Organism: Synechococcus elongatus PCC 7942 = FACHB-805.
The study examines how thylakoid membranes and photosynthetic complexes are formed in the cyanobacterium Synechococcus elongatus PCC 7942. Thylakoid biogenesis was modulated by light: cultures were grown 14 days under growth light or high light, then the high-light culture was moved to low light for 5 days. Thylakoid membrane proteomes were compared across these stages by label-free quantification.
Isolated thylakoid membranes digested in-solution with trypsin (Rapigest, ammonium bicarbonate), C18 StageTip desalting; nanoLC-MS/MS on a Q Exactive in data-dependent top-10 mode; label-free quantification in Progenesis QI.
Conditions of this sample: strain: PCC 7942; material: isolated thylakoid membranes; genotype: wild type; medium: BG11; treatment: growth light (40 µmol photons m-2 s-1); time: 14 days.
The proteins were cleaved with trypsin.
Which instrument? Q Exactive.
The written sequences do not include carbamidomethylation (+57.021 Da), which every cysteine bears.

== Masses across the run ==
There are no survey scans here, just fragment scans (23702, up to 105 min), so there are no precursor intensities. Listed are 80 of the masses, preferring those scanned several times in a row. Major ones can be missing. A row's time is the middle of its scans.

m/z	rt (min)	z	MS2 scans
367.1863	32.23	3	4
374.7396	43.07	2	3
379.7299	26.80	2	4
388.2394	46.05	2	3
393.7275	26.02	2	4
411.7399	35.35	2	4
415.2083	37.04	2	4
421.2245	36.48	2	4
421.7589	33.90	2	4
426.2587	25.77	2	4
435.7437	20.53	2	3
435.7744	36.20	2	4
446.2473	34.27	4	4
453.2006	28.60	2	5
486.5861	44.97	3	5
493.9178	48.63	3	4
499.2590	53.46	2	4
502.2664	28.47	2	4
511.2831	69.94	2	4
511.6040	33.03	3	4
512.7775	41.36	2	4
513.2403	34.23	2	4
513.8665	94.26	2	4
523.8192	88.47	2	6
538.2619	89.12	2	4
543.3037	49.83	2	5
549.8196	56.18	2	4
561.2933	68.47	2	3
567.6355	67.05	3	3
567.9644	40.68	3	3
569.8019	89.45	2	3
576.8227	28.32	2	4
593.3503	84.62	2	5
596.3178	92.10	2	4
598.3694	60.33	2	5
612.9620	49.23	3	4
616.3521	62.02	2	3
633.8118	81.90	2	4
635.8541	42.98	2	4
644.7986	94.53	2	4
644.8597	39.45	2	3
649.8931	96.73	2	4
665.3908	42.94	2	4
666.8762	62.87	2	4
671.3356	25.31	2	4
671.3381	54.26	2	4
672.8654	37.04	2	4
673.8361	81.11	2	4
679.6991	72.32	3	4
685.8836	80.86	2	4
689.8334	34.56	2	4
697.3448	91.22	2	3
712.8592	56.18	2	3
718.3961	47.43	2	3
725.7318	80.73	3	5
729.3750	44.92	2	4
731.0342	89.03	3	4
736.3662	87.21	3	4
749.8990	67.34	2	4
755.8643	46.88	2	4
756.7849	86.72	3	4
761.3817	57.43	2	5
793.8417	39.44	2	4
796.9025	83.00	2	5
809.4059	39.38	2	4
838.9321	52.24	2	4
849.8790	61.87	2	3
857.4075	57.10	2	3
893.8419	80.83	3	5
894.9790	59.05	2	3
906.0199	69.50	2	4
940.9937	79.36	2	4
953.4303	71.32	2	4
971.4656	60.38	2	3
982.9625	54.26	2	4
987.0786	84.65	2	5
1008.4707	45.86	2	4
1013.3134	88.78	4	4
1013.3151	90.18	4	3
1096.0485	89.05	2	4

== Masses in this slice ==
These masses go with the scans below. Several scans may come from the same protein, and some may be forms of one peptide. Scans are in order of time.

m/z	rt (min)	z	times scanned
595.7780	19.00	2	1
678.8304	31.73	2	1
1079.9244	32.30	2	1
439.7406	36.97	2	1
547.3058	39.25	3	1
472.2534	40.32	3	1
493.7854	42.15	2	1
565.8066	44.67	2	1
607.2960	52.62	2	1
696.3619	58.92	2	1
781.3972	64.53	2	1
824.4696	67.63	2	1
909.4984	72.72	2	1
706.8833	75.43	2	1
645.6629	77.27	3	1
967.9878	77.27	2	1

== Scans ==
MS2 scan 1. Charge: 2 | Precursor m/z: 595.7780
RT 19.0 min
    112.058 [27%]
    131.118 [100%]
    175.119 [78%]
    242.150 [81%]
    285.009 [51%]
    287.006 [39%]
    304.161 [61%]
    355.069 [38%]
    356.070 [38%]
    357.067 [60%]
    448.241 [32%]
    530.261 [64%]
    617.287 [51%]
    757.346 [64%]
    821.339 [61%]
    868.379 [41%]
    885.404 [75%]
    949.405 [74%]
Suggested sequence: IQQGM[Oxidation]SPEER - very high
From: Protein translocase subunit SecA (secA, Q55357)
What each peak is: {"y1": 175.119, "b2": 242.150, "y2": 304.161, "y4": 530.261, "y5": 617.287, "y7-CH4SO": 757.346, "y7": 821.339, "y8-CH4SO": 885.404, "y8": 949.405}

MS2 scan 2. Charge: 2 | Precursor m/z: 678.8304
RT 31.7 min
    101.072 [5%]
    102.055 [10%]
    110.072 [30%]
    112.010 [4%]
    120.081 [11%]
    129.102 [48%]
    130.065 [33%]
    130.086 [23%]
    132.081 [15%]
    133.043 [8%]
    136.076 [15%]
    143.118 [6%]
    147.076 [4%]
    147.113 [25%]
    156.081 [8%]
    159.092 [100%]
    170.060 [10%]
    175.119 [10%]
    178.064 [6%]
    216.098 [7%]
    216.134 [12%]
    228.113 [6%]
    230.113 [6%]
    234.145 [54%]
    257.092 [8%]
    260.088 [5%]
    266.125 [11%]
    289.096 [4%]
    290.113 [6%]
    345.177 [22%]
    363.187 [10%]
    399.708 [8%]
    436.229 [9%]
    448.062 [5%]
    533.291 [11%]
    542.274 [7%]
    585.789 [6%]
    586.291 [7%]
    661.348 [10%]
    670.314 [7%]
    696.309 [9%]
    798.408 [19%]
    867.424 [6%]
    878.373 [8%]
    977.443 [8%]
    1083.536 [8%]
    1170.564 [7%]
Suggested sequence: WSDGLHQAVESK - very high
From: Protein translocase subunit SecA (secA, Q55357)
What each peak is: {"immonium Q": 101.072, "immonium E": 102.055, "immonium H": 110.072, "y1-H2O": 129.102, "y1-NH3": 130.086, "y1": 147.113, "immonium W": 159.092, "y2-H2O": 216.134, "y2": 234.145, "internal SDG": 260.088, "internal HQ": 266.125, "y3-H2O": 345.177, "y3": 363.187, "y7++": 399.708, "internal GLHQ": 436.229, "y5": 533.291, "y10++": 542.274, "y11++": 585.789, "y11++ M+1": 586.291, "y6": 661.348, "prec-NH3++": 670.314, "b6": 696.309, "y7": 798.408, "b8-NH3": 878.373, "b9-NH3": 977.443, "y10": 1083.536, "y11": 1170.564}

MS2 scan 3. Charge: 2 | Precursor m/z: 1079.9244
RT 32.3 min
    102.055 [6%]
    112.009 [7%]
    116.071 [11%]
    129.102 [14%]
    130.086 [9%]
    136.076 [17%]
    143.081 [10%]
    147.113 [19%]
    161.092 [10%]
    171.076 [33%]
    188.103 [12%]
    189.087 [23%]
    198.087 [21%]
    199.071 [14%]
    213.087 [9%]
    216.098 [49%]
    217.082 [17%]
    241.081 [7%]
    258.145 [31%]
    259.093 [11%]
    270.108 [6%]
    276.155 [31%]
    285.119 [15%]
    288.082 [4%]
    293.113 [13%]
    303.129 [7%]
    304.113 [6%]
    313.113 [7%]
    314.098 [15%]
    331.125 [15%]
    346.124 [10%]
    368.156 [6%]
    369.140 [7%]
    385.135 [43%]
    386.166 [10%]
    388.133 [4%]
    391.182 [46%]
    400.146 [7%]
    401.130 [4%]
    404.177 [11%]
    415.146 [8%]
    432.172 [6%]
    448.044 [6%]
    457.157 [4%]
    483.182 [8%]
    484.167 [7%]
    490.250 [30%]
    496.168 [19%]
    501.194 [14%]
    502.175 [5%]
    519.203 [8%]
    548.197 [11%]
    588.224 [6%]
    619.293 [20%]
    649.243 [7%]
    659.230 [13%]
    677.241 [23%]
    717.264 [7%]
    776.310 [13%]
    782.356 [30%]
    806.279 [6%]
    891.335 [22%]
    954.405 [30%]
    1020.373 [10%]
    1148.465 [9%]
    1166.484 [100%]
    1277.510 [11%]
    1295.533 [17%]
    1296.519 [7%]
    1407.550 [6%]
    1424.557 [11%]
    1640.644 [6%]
Suggested sequence: STNTDSEEEPDGDYEVDEK - very high
From: Protein translocase subunit SecA (secA, Q55357)
What each peak is: {"immonium E": 102.055, "y1-H2O": 129.102, "y1-NH3": 130.086, "immonium Y": 136.076, "y1": 147.113, "a2": 161.092, "b2-H2O": 171.076, "internal TN-CO": 188.103, "b2": 189.087, "internal TN-H2O": 198.087, "internal TD-H2O": 199.071, "internal PD": 213.087, "internal TN": 216.098, "internal TD": 217.082, "internal EE-H2O": 241.081, "y2-H2O": 258.145, "internal EE": 259.093, "internal PDG": 270.108, "y2": 276.155, "b3-H2O": 285.119, "internal DGD": 288.082, "internal YE": 293.113, "b3": 303.129, "internal TDS": 304.113, "internal NTD-H2O": 313.113, "internal NTD": 331.125, "internal SEE": 346.124, "internal PDGD": 385.135, "b4-H2O": 386.166, "internal EEE": 388.133, "y3": 391.182, "b4": 404.177, "internal TNTD": 432.172, "y4": 490.250, "b5-H2O": 501.194, "b5-NH3": 502.175, "b5": 519.203, "internal PDGDY": 548.197, "b6-H2O": 588.224, "y5": 619.293, "internal PDGDYE": 677.241, "b7-H2O": 717.264, "y6": 782.356, "y8": 954.405, "y10-H2O": 1148.465, "y10": 1166.484, "y11-H2O": 1277.510, "y11": 1295.533, "y12-NH3": 1407.550, "y12": 1424.557, "y14": 1640.644}

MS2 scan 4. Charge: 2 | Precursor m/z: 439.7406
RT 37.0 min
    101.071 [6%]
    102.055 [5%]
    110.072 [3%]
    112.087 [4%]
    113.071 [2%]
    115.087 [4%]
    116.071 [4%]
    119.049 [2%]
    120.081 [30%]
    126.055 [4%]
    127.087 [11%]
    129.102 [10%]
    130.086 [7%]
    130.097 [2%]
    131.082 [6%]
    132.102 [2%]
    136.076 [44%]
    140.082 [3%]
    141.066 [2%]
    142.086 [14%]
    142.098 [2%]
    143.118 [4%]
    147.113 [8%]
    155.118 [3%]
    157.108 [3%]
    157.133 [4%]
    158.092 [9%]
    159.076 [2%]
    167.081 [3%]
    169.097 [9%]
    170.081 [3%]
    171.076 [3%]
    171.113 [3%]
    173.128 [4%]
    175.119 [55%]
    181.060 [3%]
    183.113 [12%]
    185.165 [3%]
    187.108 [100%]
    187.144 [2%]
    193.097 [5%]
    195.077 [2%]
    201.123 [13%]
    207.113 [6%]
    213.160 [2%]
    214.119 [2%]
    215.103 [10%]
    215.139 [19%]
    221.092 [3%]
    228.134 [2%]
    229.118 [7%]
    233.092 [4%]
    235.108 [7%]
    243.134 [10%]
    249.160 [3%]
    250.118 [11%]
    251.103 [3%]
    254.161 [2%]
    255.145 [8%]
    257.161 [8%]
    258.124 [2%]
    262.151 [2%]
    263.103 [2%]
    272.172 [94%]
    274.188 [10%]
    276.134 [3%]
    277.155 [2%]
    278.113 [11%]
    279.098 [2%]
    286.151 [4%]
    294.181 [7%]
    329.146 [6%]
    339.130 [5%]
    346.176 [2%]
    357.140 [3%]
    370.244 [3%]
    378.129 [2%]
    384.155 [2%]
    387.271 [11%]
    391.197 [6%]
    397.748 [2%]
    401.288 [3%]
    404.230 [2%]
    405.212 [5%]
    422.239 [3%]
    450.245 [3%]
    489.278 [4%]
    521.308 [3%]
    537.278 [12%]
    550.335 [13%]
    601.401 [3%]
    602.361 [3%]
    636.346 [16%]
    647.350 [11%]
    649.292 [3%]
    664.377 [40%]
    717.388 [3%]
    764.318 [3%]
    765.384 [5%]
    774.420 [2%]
Suggested sequence: DVNYIVR - high
From: Protein translocase subunit SecA (secA, Q55357)
What each peak is: {"immonium R-NH3": 112.087, "immonium Y": 136.076, "y1-H2O": 157.108, "y1-NH3": 158.092, "y1": 175.119, "a2": 187.108, "b2": 215.103, "y2-NH3": 257.161, "y2": 274.188, "b3": 329.146, "y3-NH3": 370.244, "y3": 387.271, "internal NYI": 391.197, "y4": 550.335, "y5-NH3": 647.350, "y5": 664.377}

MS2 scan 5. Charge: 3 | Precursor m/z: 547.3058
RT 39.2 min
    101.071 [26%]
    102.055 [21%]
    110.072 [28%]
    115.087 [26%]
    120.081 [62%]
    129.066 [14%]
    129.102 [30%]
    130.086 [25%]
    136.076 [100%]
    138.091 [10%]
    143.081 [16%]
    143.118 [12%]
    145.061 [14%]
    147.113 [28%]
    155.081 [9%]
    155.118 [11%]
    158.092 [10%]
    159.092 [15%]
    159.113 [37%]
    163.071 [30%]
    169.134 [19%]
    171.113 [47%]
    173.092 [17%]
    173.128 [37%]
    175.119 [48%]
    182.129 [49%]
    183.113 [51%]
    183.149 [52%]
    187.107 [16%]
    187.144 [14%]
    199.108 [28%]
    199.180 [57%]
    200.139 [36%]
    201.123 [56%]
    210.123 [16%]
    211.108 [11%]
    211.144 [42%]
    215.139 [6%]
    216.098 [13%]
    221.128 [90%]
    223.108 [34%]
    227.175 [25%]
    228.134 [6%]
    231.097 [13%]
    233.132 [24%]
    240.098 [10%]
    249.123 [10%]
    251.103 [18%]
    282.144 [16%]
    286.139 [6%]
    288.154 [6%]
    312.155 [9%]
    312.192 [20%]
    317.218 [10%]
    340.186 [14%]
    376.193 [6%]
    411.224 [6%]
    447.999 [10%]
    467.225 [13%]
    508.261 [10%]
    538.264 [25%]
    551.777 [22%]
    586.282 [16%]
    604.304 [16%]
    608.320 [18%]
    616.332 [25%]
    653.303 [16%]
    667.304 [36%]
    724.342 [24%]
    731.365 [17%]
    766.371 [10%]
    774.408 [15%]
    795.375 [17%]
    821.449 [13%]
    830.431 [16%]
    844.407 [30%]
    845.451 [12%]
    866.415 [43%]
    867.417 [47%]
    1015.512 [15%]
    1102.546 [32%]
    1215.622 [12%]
Suggested sequence: TPLIISGQVDRPSEK - very high
From: Protein translocase subunit SecA (secA, Q55357)
What each peak is: {"immonium Q": 101.071, "immonium E": 102.055, "y1-H2O": 129.102, "y1-NH3": 130.086, "y1": 147.113, "a2": 171.113, "y3-H2O++": 173.092, "b2": 199.108, "b3": 312.192, "y9++": 508.261, "y10++": 551.777, "y11++": 608.320, "y5": 616.332, "y6": 731.365, "y7": 830.431, "y9": 1015.512, "y10": 1102.546, "y11": 1215.622}

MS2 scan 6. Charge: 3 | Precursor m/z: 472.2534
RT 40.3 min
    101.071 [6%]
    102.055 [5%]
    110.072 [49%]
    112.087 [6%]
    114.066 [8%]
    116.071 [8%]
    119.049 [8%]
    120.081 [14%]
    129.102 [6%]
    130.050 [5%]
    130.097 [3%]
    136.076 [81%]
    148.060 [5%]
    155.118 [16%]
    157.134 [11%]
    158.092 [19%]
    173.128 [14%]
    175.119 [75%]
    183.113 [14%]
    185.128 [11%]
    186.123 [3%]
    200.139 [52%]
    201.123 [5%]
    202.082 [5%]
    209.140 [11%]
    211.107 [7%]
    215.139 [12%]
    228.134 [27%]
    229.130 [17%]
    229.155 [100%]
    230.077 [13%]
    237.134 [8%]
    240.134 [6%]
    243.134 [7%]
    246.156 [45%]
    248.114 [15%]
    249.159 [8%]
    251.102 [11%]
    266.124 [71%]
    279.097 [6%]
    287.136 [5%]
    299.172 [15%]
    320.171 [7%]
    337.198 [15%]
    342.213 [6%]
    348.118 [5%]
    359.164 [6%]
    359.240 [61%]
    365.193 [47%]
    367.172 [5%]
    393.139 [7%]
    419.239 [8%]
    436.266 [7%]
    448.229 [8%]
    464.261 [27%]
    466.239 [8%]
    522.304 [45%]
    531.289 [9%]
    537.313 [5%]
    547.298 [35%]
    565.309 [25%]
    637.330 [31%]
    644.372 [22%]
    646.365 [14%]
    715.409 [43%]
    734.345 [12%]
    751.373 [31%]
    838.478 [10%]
Suggested sequence: GAHVVTVNDYLAR - very high
From: Protein translocase subunit SecA (secA, Q55357)
What each peak is: {"a2": 101.071, "immonium H": 110.072, "immonium R-NH3": 112.087, "immonium Y": 136.076, "internal LA-CO": 157.134, "y1-NH3": 158.092, "internal VT-CO": 173.128, "y1": 175.119, "internal VT-H2O": 183.113, "internal LA": 185.128, "internal VT": 201.123, "internal ND-CO": 202.082, "internal HV-CO": 209.140, "y2-NH3": 229.130, "internal ND": 230.077, "internal HV": 237.134, "y2": 246.156, "b3-H2O": 248.114, "internal DY-CO": 251.102, "b3": 266.124, "internal DY": 279.097, "a4": 337.198, "y3-NH3": 342.213, "y3": 359.240, "b4": 365.193, "internal NDY": 393.139, "a5": 436.266, "b5": 464.261, "y4": 522.304, "a6": 537.313, "b6-H2O": 547.298, "b6": 565.309, "y5": 637.330, "b7-H2O": 646.365, "y6-NH3": 734.345, "y6": 751.373}

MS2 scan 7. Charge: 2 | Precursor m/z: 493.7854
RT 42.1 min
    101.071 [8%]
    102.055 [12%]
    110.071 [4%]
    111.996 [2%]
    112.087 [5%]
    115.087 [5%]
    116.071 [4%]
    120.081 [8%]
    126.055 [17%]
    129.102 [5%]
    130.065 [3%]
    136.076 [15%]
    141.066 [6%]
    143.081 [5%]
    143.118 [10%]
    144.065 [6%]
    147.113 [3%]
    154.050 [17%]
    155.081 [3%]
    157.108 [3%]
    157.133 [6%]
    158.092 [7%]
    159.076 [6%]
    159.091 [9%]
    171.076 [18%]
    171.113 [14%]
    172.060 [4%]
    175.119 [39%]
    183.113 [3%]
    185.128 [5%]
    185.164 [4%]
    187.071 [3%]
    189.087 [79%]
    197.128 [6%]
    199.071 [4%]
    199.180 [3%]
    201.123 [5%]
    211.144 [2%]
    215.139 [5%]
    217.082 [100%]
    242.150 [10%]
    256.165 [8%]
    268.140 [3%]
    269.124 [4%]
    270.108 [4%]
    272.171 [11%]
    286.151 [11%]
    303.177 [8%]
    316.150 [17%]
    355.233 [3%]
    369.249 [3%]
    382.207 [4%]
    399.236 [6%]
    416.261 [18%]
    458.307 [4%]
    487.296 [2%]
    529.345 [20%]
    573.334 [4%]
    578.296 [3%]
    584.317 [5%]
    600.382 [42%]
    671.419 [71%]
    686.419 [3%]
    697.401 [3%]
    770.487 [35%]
Suggested sequence: SEVAALLQR - very high
From: Protein translocase subunit SecA (secA, Q55357)
What each peak is: {"immonium Q": 101.071, "immonium E": 102.055, "immonium R-NH3": 112.087, "internal AA-CO": 115.087, "internal AA": 143.081, "internal VA-CO": 143.118, "y1-H2O": 157.108, "internal AL-CO": 157.133, "y1-NH3": 158.092, "internal VA": 171.113, "y1": 175.119, "internal AL": 185.128, "a2": 189.087, "b2-H2O": 199.071, "b2": 217.082, "internal LQ": 242.150, "internal AAL": 256.165, "y2-NH3": 286.151, "y2": 303.177, "b3": 316.150, "internal LLQ": 355.233, "internal AALL": 369.249, "y3-NH3": 399.236, "y3": 416.261, "y4": 529.345, "y5": 600.382, "y6": 671.419, "y7": 770.487}

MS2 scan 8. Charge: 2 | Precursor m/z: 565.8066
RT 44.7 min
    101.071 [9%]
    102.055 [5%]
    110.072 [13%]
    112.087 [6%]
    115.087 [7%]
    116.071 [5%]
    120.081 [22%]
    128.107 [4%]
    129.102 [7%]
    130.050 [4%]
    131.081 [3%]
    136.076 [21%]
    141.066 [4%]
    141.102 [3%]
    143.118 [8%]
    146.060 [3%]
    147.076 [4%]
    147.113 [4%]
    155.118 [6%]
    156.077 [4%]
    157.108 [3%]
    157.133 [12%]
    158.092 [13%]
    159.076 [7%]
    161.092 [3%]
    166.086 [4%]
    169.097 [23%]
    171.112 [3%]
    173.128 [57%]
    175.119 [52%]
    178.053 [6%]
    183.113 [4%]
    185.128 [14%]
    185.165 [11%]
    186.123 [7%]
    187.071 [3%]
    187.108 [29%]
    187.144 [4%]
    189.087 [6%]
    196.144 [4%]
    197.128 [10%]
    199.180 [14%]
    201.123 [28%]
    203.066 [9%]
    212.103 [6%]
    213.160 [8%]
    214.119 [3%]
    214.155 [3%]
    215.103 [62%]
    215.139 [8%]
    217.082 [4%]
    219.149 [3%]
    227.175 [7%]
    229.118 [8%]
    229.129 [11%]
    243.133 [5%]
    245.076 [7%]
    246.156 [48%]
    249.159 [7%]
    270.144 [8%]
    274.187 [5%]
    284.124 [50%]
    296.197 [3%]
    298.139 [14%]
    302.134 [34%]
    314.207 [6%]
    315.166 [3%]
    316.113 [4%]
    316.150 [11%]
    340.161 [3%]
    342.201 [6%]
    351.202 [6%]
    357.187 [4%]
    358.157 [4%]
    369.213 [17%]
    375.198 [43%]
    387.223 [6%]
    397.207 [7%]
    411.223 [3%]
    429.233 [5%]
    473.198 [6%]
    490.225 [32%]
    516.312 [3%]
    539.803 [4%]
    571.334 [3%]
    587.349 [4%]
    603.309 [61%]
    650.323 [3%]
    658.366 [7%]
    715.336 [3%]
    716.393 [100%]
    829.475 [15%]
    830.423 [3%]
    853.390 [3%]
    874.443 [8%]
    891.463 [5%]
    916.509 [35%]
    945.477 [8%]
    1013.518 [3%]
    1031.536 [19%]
Suggested sequence: VDSILIDEAR - very high
From: Protein translocase subunit SecA (secA, Q55357)
What each peak is: {"immonium E": 102.055, "immonium R-NH3": 112.087, "y1-H2O": 157.108, "y1-NH3": 158.092, "internal SI-CO": 173.128, "y1": 175.119, "internal SI-H2O": 183.113, "a2": 187.108, "internal IL-CO": 199.180, "internal SI": 201.123, "internal DS": 203.066, "b2": 215.103, "internal DE-CO": 217.082, "internal IL": 227.175, "internal ID": 229.118, "y2-NH3": 229.129, "internal DE": 245.076, "y2": 246.156, "b3-H2O": 284.124, "internal SIL-H2O": 296.197, "internal DSI-H2O": 298.139, "b3": 302.134, "internal SIL": 314.207, "internal DEA": 316.113, "internal DSI": 316.150, "internal LID": 342.201, "y3-H2O": 357.187, "internal IDE": 358.157, "y3": 375.198, "b4-H2O": 397.207, "internal DSIL": 429.233, "y4-NH3": 473.198, "y4": 490.225, "y5": 603.309, "y6": 716.393, "y7": 829.475, "y8": 916.509, "y9-H2O": 1013.518, "y9": 1031.536}

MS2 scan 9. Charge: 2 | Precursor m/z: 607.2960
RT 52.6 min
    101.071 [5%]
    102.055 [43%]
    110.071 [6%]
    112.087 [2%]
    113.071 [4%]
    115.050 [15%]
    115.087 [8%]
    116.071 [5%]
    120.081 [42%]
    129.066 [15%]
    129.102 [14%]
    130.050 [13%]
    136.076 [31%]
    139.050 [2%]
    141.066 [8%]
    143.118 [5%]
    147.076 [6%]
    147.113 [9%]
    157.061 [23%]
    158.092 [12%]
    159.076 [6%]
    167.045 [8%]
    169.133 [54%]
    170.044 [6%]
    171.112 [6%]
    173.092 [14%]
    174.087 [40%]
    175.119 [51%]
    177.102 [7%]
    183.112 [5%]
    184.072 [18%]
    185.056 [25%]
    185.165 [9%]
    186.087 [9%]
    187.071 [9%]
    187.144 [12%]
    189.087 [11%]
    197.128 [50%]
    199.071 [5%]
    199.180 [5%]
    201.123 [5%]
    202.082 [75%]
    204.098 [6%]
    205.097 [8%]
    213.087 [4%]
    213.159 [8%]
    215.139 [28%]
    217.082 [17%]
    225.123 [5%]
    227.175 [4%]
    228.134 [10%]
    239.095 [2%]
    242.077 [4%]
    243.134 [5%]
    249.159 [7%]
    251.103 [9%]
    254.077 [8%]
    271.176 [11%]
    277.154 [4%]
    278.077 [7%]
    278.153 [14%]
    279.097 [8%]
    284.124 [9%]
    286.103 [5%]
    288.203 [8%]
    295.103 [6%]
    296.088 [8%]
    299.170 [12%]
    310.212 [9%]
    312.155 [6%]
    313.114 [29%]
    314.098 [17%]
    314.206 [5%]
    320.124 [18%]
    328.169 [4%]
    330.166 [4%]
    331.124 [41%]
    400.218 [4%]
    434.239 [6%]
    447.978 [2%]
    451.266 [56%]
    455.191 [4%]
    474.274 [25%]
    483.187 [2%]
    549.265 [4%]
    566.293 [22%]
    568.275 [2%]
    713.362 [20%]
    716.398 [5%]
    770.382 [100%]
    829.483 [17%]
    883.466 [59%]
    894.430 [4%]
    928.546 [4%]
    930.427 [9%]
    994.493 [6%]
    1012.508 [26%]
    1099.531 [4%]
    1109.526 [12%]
Suggested sequence: NSELGFDYLR - very high
From: Protein translocase subunit SecA (secA, Q55357)
What each peak is: {"immonium E": 102.055, "immonium R-NH3": 112.087, "immonium F": 120.081, "immonium Y": 136.076, "internal LG-CO": 143.118, "y1-NH3": 158.092, "internal LG": 171.112, "a2": 174.087, "y1": 175.119, "internal GF-CO": 177.102, "b2-H2O": 184.072, "b2-NH3": 185.056, "internal SE-CO": 189.087, "internal SE-H2O": 199.071, "b2": 202.082, "internal GF": 205.097, "internal EL-CO": 215.139, "internal SE": 217.082, "internal EL-H2O": 225.123, "internal EL": 243.134, "internal YL-CO": 249.159, "internal DY-CO": 251.103, "y2-NH3": 271.176, "internal YL": 277.154, "internal DY": 279.097, "y2": 288.203, "internal SEL-H2O": 312.155, "b3-H2O": 313.114, "b3-NH3": 314.098, "internal GFD": 320.124, "internal SEL": 330.166, "b3": 331.124, "y3-NH3": 434.239, "y3": 451.266, "internal GFDY": 483.187, "y4-NH3": 549.265, "y4": 566.293, "y5": 713.362, "y6": 770.382, "y7": 883.466, "y8-H2O": 994.493, "y8": 1012.508, "y9": 1099.531}

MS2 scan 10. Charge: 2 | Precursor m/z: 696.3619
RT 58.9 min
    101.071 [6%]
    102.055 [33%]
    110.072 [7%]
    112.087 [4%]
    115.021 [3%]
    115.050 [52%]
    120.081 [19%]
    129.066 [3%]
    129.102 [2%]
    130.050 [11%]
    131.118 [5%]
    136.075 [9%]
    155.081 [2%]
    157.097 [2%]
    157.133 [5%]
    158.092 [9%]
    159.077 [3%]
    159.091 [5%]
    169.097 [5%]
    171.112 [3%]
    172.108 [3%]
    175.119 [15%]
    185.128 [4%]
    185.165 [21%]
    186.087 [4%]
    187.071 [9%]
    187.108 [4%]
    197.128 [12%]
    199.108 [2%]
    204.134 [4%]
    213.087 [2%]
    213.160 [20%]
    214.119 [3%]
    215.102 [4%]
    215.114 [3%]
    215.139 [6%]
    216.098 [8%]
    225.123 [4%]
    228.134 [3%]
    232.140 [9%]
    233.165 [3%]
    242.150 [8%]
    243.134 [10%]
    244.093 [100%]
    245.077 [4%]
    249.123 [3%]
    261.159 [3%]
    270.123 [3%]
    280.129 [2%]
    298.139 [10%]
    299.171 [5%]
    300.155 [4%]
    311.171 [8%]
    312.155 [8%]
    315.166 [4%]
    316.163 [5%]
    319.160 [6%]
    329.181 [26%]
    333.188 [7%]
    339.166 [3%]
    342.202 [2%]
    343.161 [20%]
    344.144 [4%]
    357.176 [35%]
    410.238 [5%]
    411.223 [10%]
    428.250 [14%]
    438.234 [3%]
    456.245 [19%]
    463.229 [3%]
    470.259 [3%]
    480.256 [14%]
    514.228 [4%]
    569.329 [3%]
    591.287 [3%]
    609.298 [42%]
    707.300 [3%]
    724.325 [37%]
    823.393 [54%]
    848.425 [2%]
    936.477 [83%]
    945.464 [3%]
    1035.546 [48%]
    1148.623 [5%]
Suggested sequence: GGEIVIVDEFTGR - very high
From: Protein translocase subunit SecA (secA, Q55357)
What each peak is: {"immonium E": 102.055, "immonium R-NH3": 112.087, "b2": 115.050, "immonium F": 120.081, "y1-NH3": 158.092, "internal TG": 159.077, "y1": 175.119, "internal IV-CO": 185.165, "internal GE": 187.071, "internal VD-CO": 187.108, "internal IV": 213.160, "internal VD": 215.102, "y2-NH3": 215.114, "internal EI-CO": 215.139, "a3": 216.098, "internal EI-H2O": 225.123, "y2": 232.140, "internal EI": 243.134, "b3": 244.093, "internal DE": 245.077, "internal FT": 249.123, "internal GEI": 300.155, "y3-NH3": 316.163, "a4": 329.181, "y3": 333.188, "b4-H2O": 339.166, "internal EIV": 342.202, "internal VDE": 344.144, "b4": 357.176, "a5": 428.250, "b5-H2O": 438.234, "b5": 456.245, "y4-NH3": 463.229, "y4": 480.256, "b6": 569.329, "y5-H2O": 591.287, "y5": 609.298, "y6-NH3": 707.300, "y6": 724.325, "y7": 823.393, "y8": 936.477, "y9": 1035.546, "y10": 1148.623}

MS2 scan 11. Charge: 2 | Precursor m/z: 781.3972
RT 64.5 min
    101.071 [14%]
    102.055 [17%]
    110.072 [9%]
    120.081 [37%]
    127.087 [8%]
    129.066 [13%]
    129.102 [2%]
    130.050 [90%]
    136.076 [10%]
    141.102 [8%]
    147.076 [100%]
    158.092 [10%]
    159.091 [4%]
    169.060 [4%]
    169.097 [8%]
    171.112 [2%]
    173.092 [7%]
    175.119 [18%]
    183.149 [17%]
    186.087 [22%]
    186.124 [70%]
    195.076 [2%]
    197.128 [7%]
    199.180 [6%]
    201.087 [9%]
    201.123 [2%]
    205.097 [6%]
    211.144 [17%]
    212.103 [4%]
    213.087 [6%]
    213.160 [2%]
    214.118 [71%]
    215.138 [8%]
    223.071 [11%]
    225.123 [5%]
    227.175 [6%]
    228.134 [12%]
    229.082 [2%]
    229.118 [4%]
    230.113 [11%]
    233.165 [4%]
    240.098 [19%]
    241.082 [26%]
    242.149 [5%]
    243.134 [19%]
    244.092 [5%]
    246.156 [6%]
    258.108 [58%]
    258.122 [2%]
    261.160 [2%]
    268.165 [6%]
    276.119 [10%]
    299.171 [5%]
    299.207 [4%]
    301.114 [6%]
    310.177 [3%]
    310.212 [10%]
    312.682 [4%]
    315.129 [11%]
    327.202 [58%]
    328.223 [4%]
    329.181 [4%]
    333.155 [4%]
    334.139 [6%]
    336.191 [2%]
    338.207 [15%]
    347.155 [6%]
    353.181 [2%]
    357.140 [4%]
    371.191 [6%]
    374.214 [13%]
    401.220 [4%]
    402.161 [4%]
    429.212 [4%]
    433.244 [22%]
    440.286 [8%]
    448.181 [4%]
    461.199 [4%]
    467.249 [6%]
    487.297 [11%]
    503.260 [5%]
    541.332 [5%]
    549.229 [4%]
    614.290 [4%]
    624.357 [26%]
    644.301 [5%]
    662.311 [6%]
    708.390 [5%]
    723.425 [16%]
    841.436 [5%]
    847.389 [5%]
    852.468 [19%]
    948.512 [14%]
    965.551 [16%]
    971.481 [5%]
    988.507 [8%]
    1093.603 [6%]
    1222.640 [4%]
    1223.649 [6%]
Suggested sequence: NVLLTDQGFINAEQ - very high
From: Protein translocase subunit SecA (secA, Q55357)
What each peak is: {"immonium Q": 101.071, "immonium E": 102.055, "immonium F": 120.081, "y1-H2O": 129.066, "y1-NH3": 130.050, "y1": 147.076, "internal QG-CO": 158.092, "internal AE-CO": 173.092, "internal QG": 186.087, "a2": 186.124, "internal LT-H2O": 197.128, "internal LL-CO": 199.180, "internal AE": 201.087, "internal GF": 205.097, "internal VL": 213.160, "b2": 214.118, "internal LT": 215.138, "internal LL": 227.175, "internal IN": 228.134, "internal FI-CO": 233.165, "internal DQ": 244.092, "y2-H2O": 258.108, "internal FI": 261.160, "y2": 276.119, "internal INA": 299.171, "a3": 299.207, "internal DQG": 301.114, "b3-NH3": 310.177, "internal LLT-H2O": 310.212, "internal NAE": 315.129, "b3": 327.202, "internal LLT": 328.223, "internal QGF": 333.155, "y3": 347.155, "internal TDQG": 402.161, "b4": 440.286, "internal DQGF": 448.181, "y4": 461.199, "b5": 541.332, "b8": 841.436, "b9-NH3": 971.481, "b9": 988.507}

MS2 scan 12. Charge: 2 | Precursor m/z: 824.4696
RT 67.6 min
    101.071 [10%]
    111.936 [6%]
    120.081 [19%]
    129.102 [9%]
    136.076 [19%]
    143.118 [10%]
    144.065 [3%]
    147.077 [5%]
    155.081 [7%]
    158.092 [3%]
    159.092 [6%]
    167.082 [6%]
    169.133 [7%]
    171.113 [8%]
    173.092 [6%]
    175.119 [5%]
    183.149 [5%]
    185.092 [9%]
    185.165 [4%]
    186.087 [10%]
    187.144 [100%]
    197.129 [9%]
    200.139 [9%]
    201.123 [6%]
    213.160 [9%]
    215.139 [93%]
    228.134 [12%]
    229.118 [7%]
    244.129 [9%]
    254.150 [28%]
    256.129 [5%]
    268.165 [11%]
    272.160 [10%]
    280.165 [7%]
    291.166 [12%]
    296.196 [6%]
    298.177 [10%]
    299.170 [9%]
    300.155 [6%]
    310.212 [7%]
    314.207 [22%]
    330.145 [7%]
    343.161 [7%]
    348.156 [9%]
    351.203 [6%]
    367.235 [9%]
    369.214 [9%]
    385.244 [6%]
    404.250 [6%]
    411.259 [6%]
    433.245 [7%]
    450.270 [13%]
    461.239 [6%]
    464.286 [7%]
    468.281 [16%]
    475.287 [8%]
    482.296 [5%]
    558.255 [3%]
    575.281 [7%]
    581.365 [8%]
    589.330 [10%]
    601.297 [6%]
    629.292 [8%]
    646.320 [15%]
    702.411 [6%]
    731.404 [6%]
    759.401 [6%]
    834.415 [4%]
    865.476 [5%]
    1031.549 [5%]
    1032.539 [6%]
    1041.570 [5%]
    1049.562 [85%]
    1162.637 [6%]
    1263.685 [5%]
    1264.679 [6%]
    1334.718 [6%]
Suggested sequence: TLVATLPSYLNALSGK - very high
From: Protein translocase subunit SecA (secA, Q55357)
What each peak is: {"y1-H2O": 129.102, "immonium Y": 136.076, "internal VA-CO": 143.118, "internal AT-H2O": 155.081, "internal NA-CO": 158.092, "internal PS-H2O": 167.082, "internal VA": 171.113, "internal AT": 173.092, "internal PS": 185.092, "internal LV-CO": 185.165, "internal NA": 186.087, "a2": 187.144, "b2-H2O": 197.129, "internal LN-CO": 200.139, "internal LS": 201.123, "internal LV": 213.160, "b2": 215.139, "internal LN": 228.134, "internal VAT-H2O": 254.150, "internal VAT": 272.160, "internal LPS-H2O": 280.165, "y3": 291.166, "b3-H2O": 296.196, "internal LPS": 298.177, "internal LNA": 299.170, "b3": 314.207, "internal PSY-H2O": 330.145, "internal PSY": 348.156, "b4-H2O": 367.235, "b4": 385.244, "y4": 404.250, "y8++": 433.245, "internal LPSY": 461.239, "b5-H2O": 468.281, "y5": 475.287, "internal PSYLN": 575.281, "b6-H2O": 581.365, "y6": 589.330, "internal PSYLNA": 646.320, "y7": 702.411, "y8": 865.476, "y10-H2O": 1031.549, "y10-NH3": 1032.539, "y10": 1049.562, "y11": 1162.637, "y12": 1263.685, "y12 M+1": 1264.679, "y13": 1334.718}

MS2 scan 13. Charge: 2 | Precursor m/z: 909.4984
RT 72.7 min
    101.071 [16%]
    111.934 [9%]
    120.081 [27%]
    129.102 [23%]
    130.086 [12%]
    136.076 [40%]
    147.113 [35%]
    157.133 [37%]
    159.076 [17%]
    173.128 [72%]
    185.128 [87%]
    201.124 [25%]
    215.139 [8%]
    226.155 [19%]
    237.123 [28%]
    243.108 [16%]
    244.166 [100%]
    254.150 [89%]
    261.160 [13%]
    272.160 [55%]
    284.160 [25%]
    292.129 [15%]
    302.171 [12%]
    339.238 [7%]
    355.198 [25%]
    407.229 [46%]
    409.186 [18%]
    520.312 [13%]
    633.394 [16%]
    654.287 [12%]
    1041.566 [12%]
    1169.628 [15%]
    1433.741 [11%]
Suggested sequence: LASITYQNFFLLYPK - very high
From: Protein translocase subunit SecA (secA, Q55357)
What each peak is: {"immonium Q": 101.071, "immonium F": 120.081, "y1-H2O": 129.102, "y1-NH3": 130.086, "immonium Y": 136.076, "y1": 147.113, "a2": 157.133, "internal AS": 159.076, "internal SI-CO": 173.128, "b2": 185.128, "internal SI": 201.124, "internal IT": 215.139, "y2-H2O": 226.155, "internal QN": 243.108, "y2": 244.166, "b3-H2O": 254.150, "internal FL": 261.160, "b3": 272.160, "internal SIT-H2O": 284.160, "internal YQ": 292.129, "internal SIT": 302.171, "y3": 407.229, "internal NFF": 409.186, "y4": 520.312, "y5": 633.394, "y8": 1041.566, "y9": 1169.628, "y11": 1433.741}

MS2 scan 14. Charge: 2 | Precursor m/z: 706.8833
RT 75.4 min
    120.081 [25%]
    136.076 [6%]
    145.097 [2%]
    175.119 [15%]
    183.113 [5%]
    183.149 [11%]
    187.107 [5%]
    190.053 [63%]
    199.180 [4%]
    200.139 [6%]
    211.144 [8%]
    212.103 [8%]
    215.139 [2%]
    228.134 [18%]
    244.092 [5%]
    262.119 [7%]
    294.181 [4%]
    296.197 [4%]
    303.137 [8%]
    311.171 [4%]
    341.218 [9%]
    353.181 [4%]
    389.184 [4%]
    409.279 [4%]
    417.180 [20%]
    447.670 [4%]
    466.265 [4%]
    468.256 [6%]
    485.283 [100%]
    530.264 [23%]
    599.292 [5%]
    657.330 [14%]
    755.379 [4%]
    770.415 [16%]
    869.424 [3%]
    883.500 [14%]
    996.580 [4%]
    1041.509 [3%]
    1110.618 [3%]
Suggested sequence: [Acetyl]-M[Oxidation]LNLLLGDPNVR - very high
From: Protein translocase subunit SecA (secA, Q55357)
What each peak is: {"y1": 175.119, "b1": 190.053, "internal LN-CO": 200.139, "internal PN": 212.103, "internal LN": 228.134, "b2": 303.137, "internal PNV": 311.171, "internal LNL": 341.218, "b3-CH4SO": 353.181, "a3": 389.184, "b3": 417.180, "b4-CH4SO": 466.265, "y4-NH3": 468.256, "y4": 485.283, "b4": 530.264, "y6": 657.330, "y7": 770.415, "y8": 883.500, "y9": 996.580, "y10": 1110.618}

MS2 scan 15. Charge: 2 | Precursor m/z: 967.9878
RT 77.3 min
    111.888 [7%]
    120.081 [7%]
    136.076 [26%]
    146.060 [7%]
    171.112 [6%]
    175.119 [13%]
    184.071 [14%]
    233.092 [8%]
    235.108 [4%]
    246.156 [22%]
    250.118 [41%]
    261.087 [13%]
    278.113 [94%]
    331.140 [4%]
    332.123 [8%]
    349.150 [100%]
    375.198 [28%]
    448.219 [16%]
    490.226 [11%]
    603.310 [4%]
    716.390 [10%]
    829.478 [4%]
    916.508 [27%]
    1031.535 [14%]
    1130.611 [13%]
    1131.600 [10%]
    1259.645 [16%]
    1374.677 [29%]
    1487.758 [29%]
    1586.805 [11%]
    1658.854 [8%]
Against scan 8, this peptide measures about 804.36 Da heavier. The peaks in common include that scan's y2, y3, y4, y5, y6, y7, y8 and y9.
Suggested sequence: NYAVIDEVDSILIDEAR - very high
From: Protein translocase subunit SecA (secA, Q55357)
What each peak is: {"immonium Y": 136.076, "internal AV": 171.112, "y1": 175.119, "internal YA": 235.108, "y2": 246.156, "a2": 250.118, "b2-NH3": 261.087, "b2": 278.113, "b3-H2O": 331.140, "b3-NH3": 332.123, "b3": 349.150, "y3": 375.198, "b4": 448.219, "y4": 490.226, "y5": 603.310, "y6": 716.390, "y7": 829.478, "y8": 916.508, "y9": 1031.535, "y10": 1130.611, "y11": 1259.645, "y12": 1374.677, "y13": 1487.758}

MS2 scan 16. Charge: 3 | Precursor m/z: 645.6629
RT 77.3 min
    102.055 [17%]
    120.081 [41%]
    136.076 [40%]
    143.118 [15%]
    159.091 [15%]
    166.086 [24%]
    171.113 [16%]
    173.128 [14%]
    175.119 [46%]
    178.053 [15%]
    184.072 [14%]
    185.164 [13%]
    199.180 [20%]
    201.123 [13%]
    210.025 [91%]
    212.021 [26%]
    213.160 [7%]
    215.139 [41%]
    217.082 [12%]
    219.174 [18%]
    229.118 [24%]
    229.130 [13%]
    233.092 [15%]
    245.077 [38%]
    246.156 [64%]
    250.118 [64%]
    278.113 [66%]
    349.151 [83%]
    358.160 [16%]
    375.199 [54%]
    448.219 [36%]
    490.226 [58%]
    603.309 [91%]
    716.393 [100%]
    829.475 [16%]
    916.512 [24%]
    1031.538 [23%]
The same neutral mass as scan 15, at another charge and at about the same time. Recurring here: scan 15's y2, y3, y4, y5, y6, y7, y8 and y9.
Suggested sequence: NYAVIDEVDSILIDEAR - very high
From: Protein translocase subunit SecA (secA, Q55357)
What each peak is: {"immonium E": 102.055, "immonium Y": 136.076, "internal AV-CO": 143.118, "internal AV": 171.113, "internal SI-CO": 173.128, "y1": 175.119, "internal VI-CO": 185.164, "internal SI": 201.123, "internal VI": 213.160, "internal DE-CO": 217.082, "internal ID": 229.118, "y2-NH3": 229.130, "internal DE": 245.077, "y2": 246.156, "a2": 250.118, "b2": 278.113, "b3": 349.151, "internal IDE": 358.160, "y3": 375.199, "b4": 448.219, "y4": 490.226, "y5": 603.309, "y6": 716.393, "y7": 829.475, "y8": 916.512, "y9": 1031.538}

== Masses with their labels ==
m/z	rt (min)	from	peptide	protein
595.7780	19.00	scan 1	IQQGM[Oxidation]SPEER	secA
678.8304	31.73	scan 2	WSDGLHQAVESK	secA
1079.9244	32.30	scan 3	STNTDSEEEPDGDYEVDEK	secA
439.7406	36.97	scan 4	DVNYIVR	secA
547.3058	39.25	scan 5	TPLIISGQVDRPSEK	secA
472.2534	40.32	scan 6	GAHVVTVNDYLAR	secA
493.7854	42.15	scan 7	SEVAALLQR	secA
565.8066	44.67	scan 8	VDSILIDEAR	secA
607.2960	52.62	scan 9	NSELGFDYLR	secA
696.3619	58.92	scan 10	GGEIVIVDEFTGR	secA
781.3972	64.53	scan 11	NVLLTDQGFINAEQ	secA
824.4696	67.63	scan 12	TLVATLPSYLNALSGK	secA
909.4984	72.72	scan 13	LASITYQNFFLLYPK	secA
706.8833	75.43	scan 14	[Acetyl]-M[Oxidation]LNLLLGDPNVR	secA
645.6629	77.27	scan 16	NYAVIDEVDSILIDEAR	secA
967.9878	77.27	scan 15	NYAVIDEVDSILIDEAR	secA

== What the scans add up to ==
- Scans 1, 2, 3, 4, 5, 6, 7, 8, 9, 10, 11, 12, 13, 14, 15 and 16: 15 peptides of Protein translocase subunit SecA (secA, Q55357). These scans cover residues 1-12, 113-141, 161-170, 183-192, 208-239, 244-271, 274-287, 318-337, 344-355 and 367-381 of its 948 residues.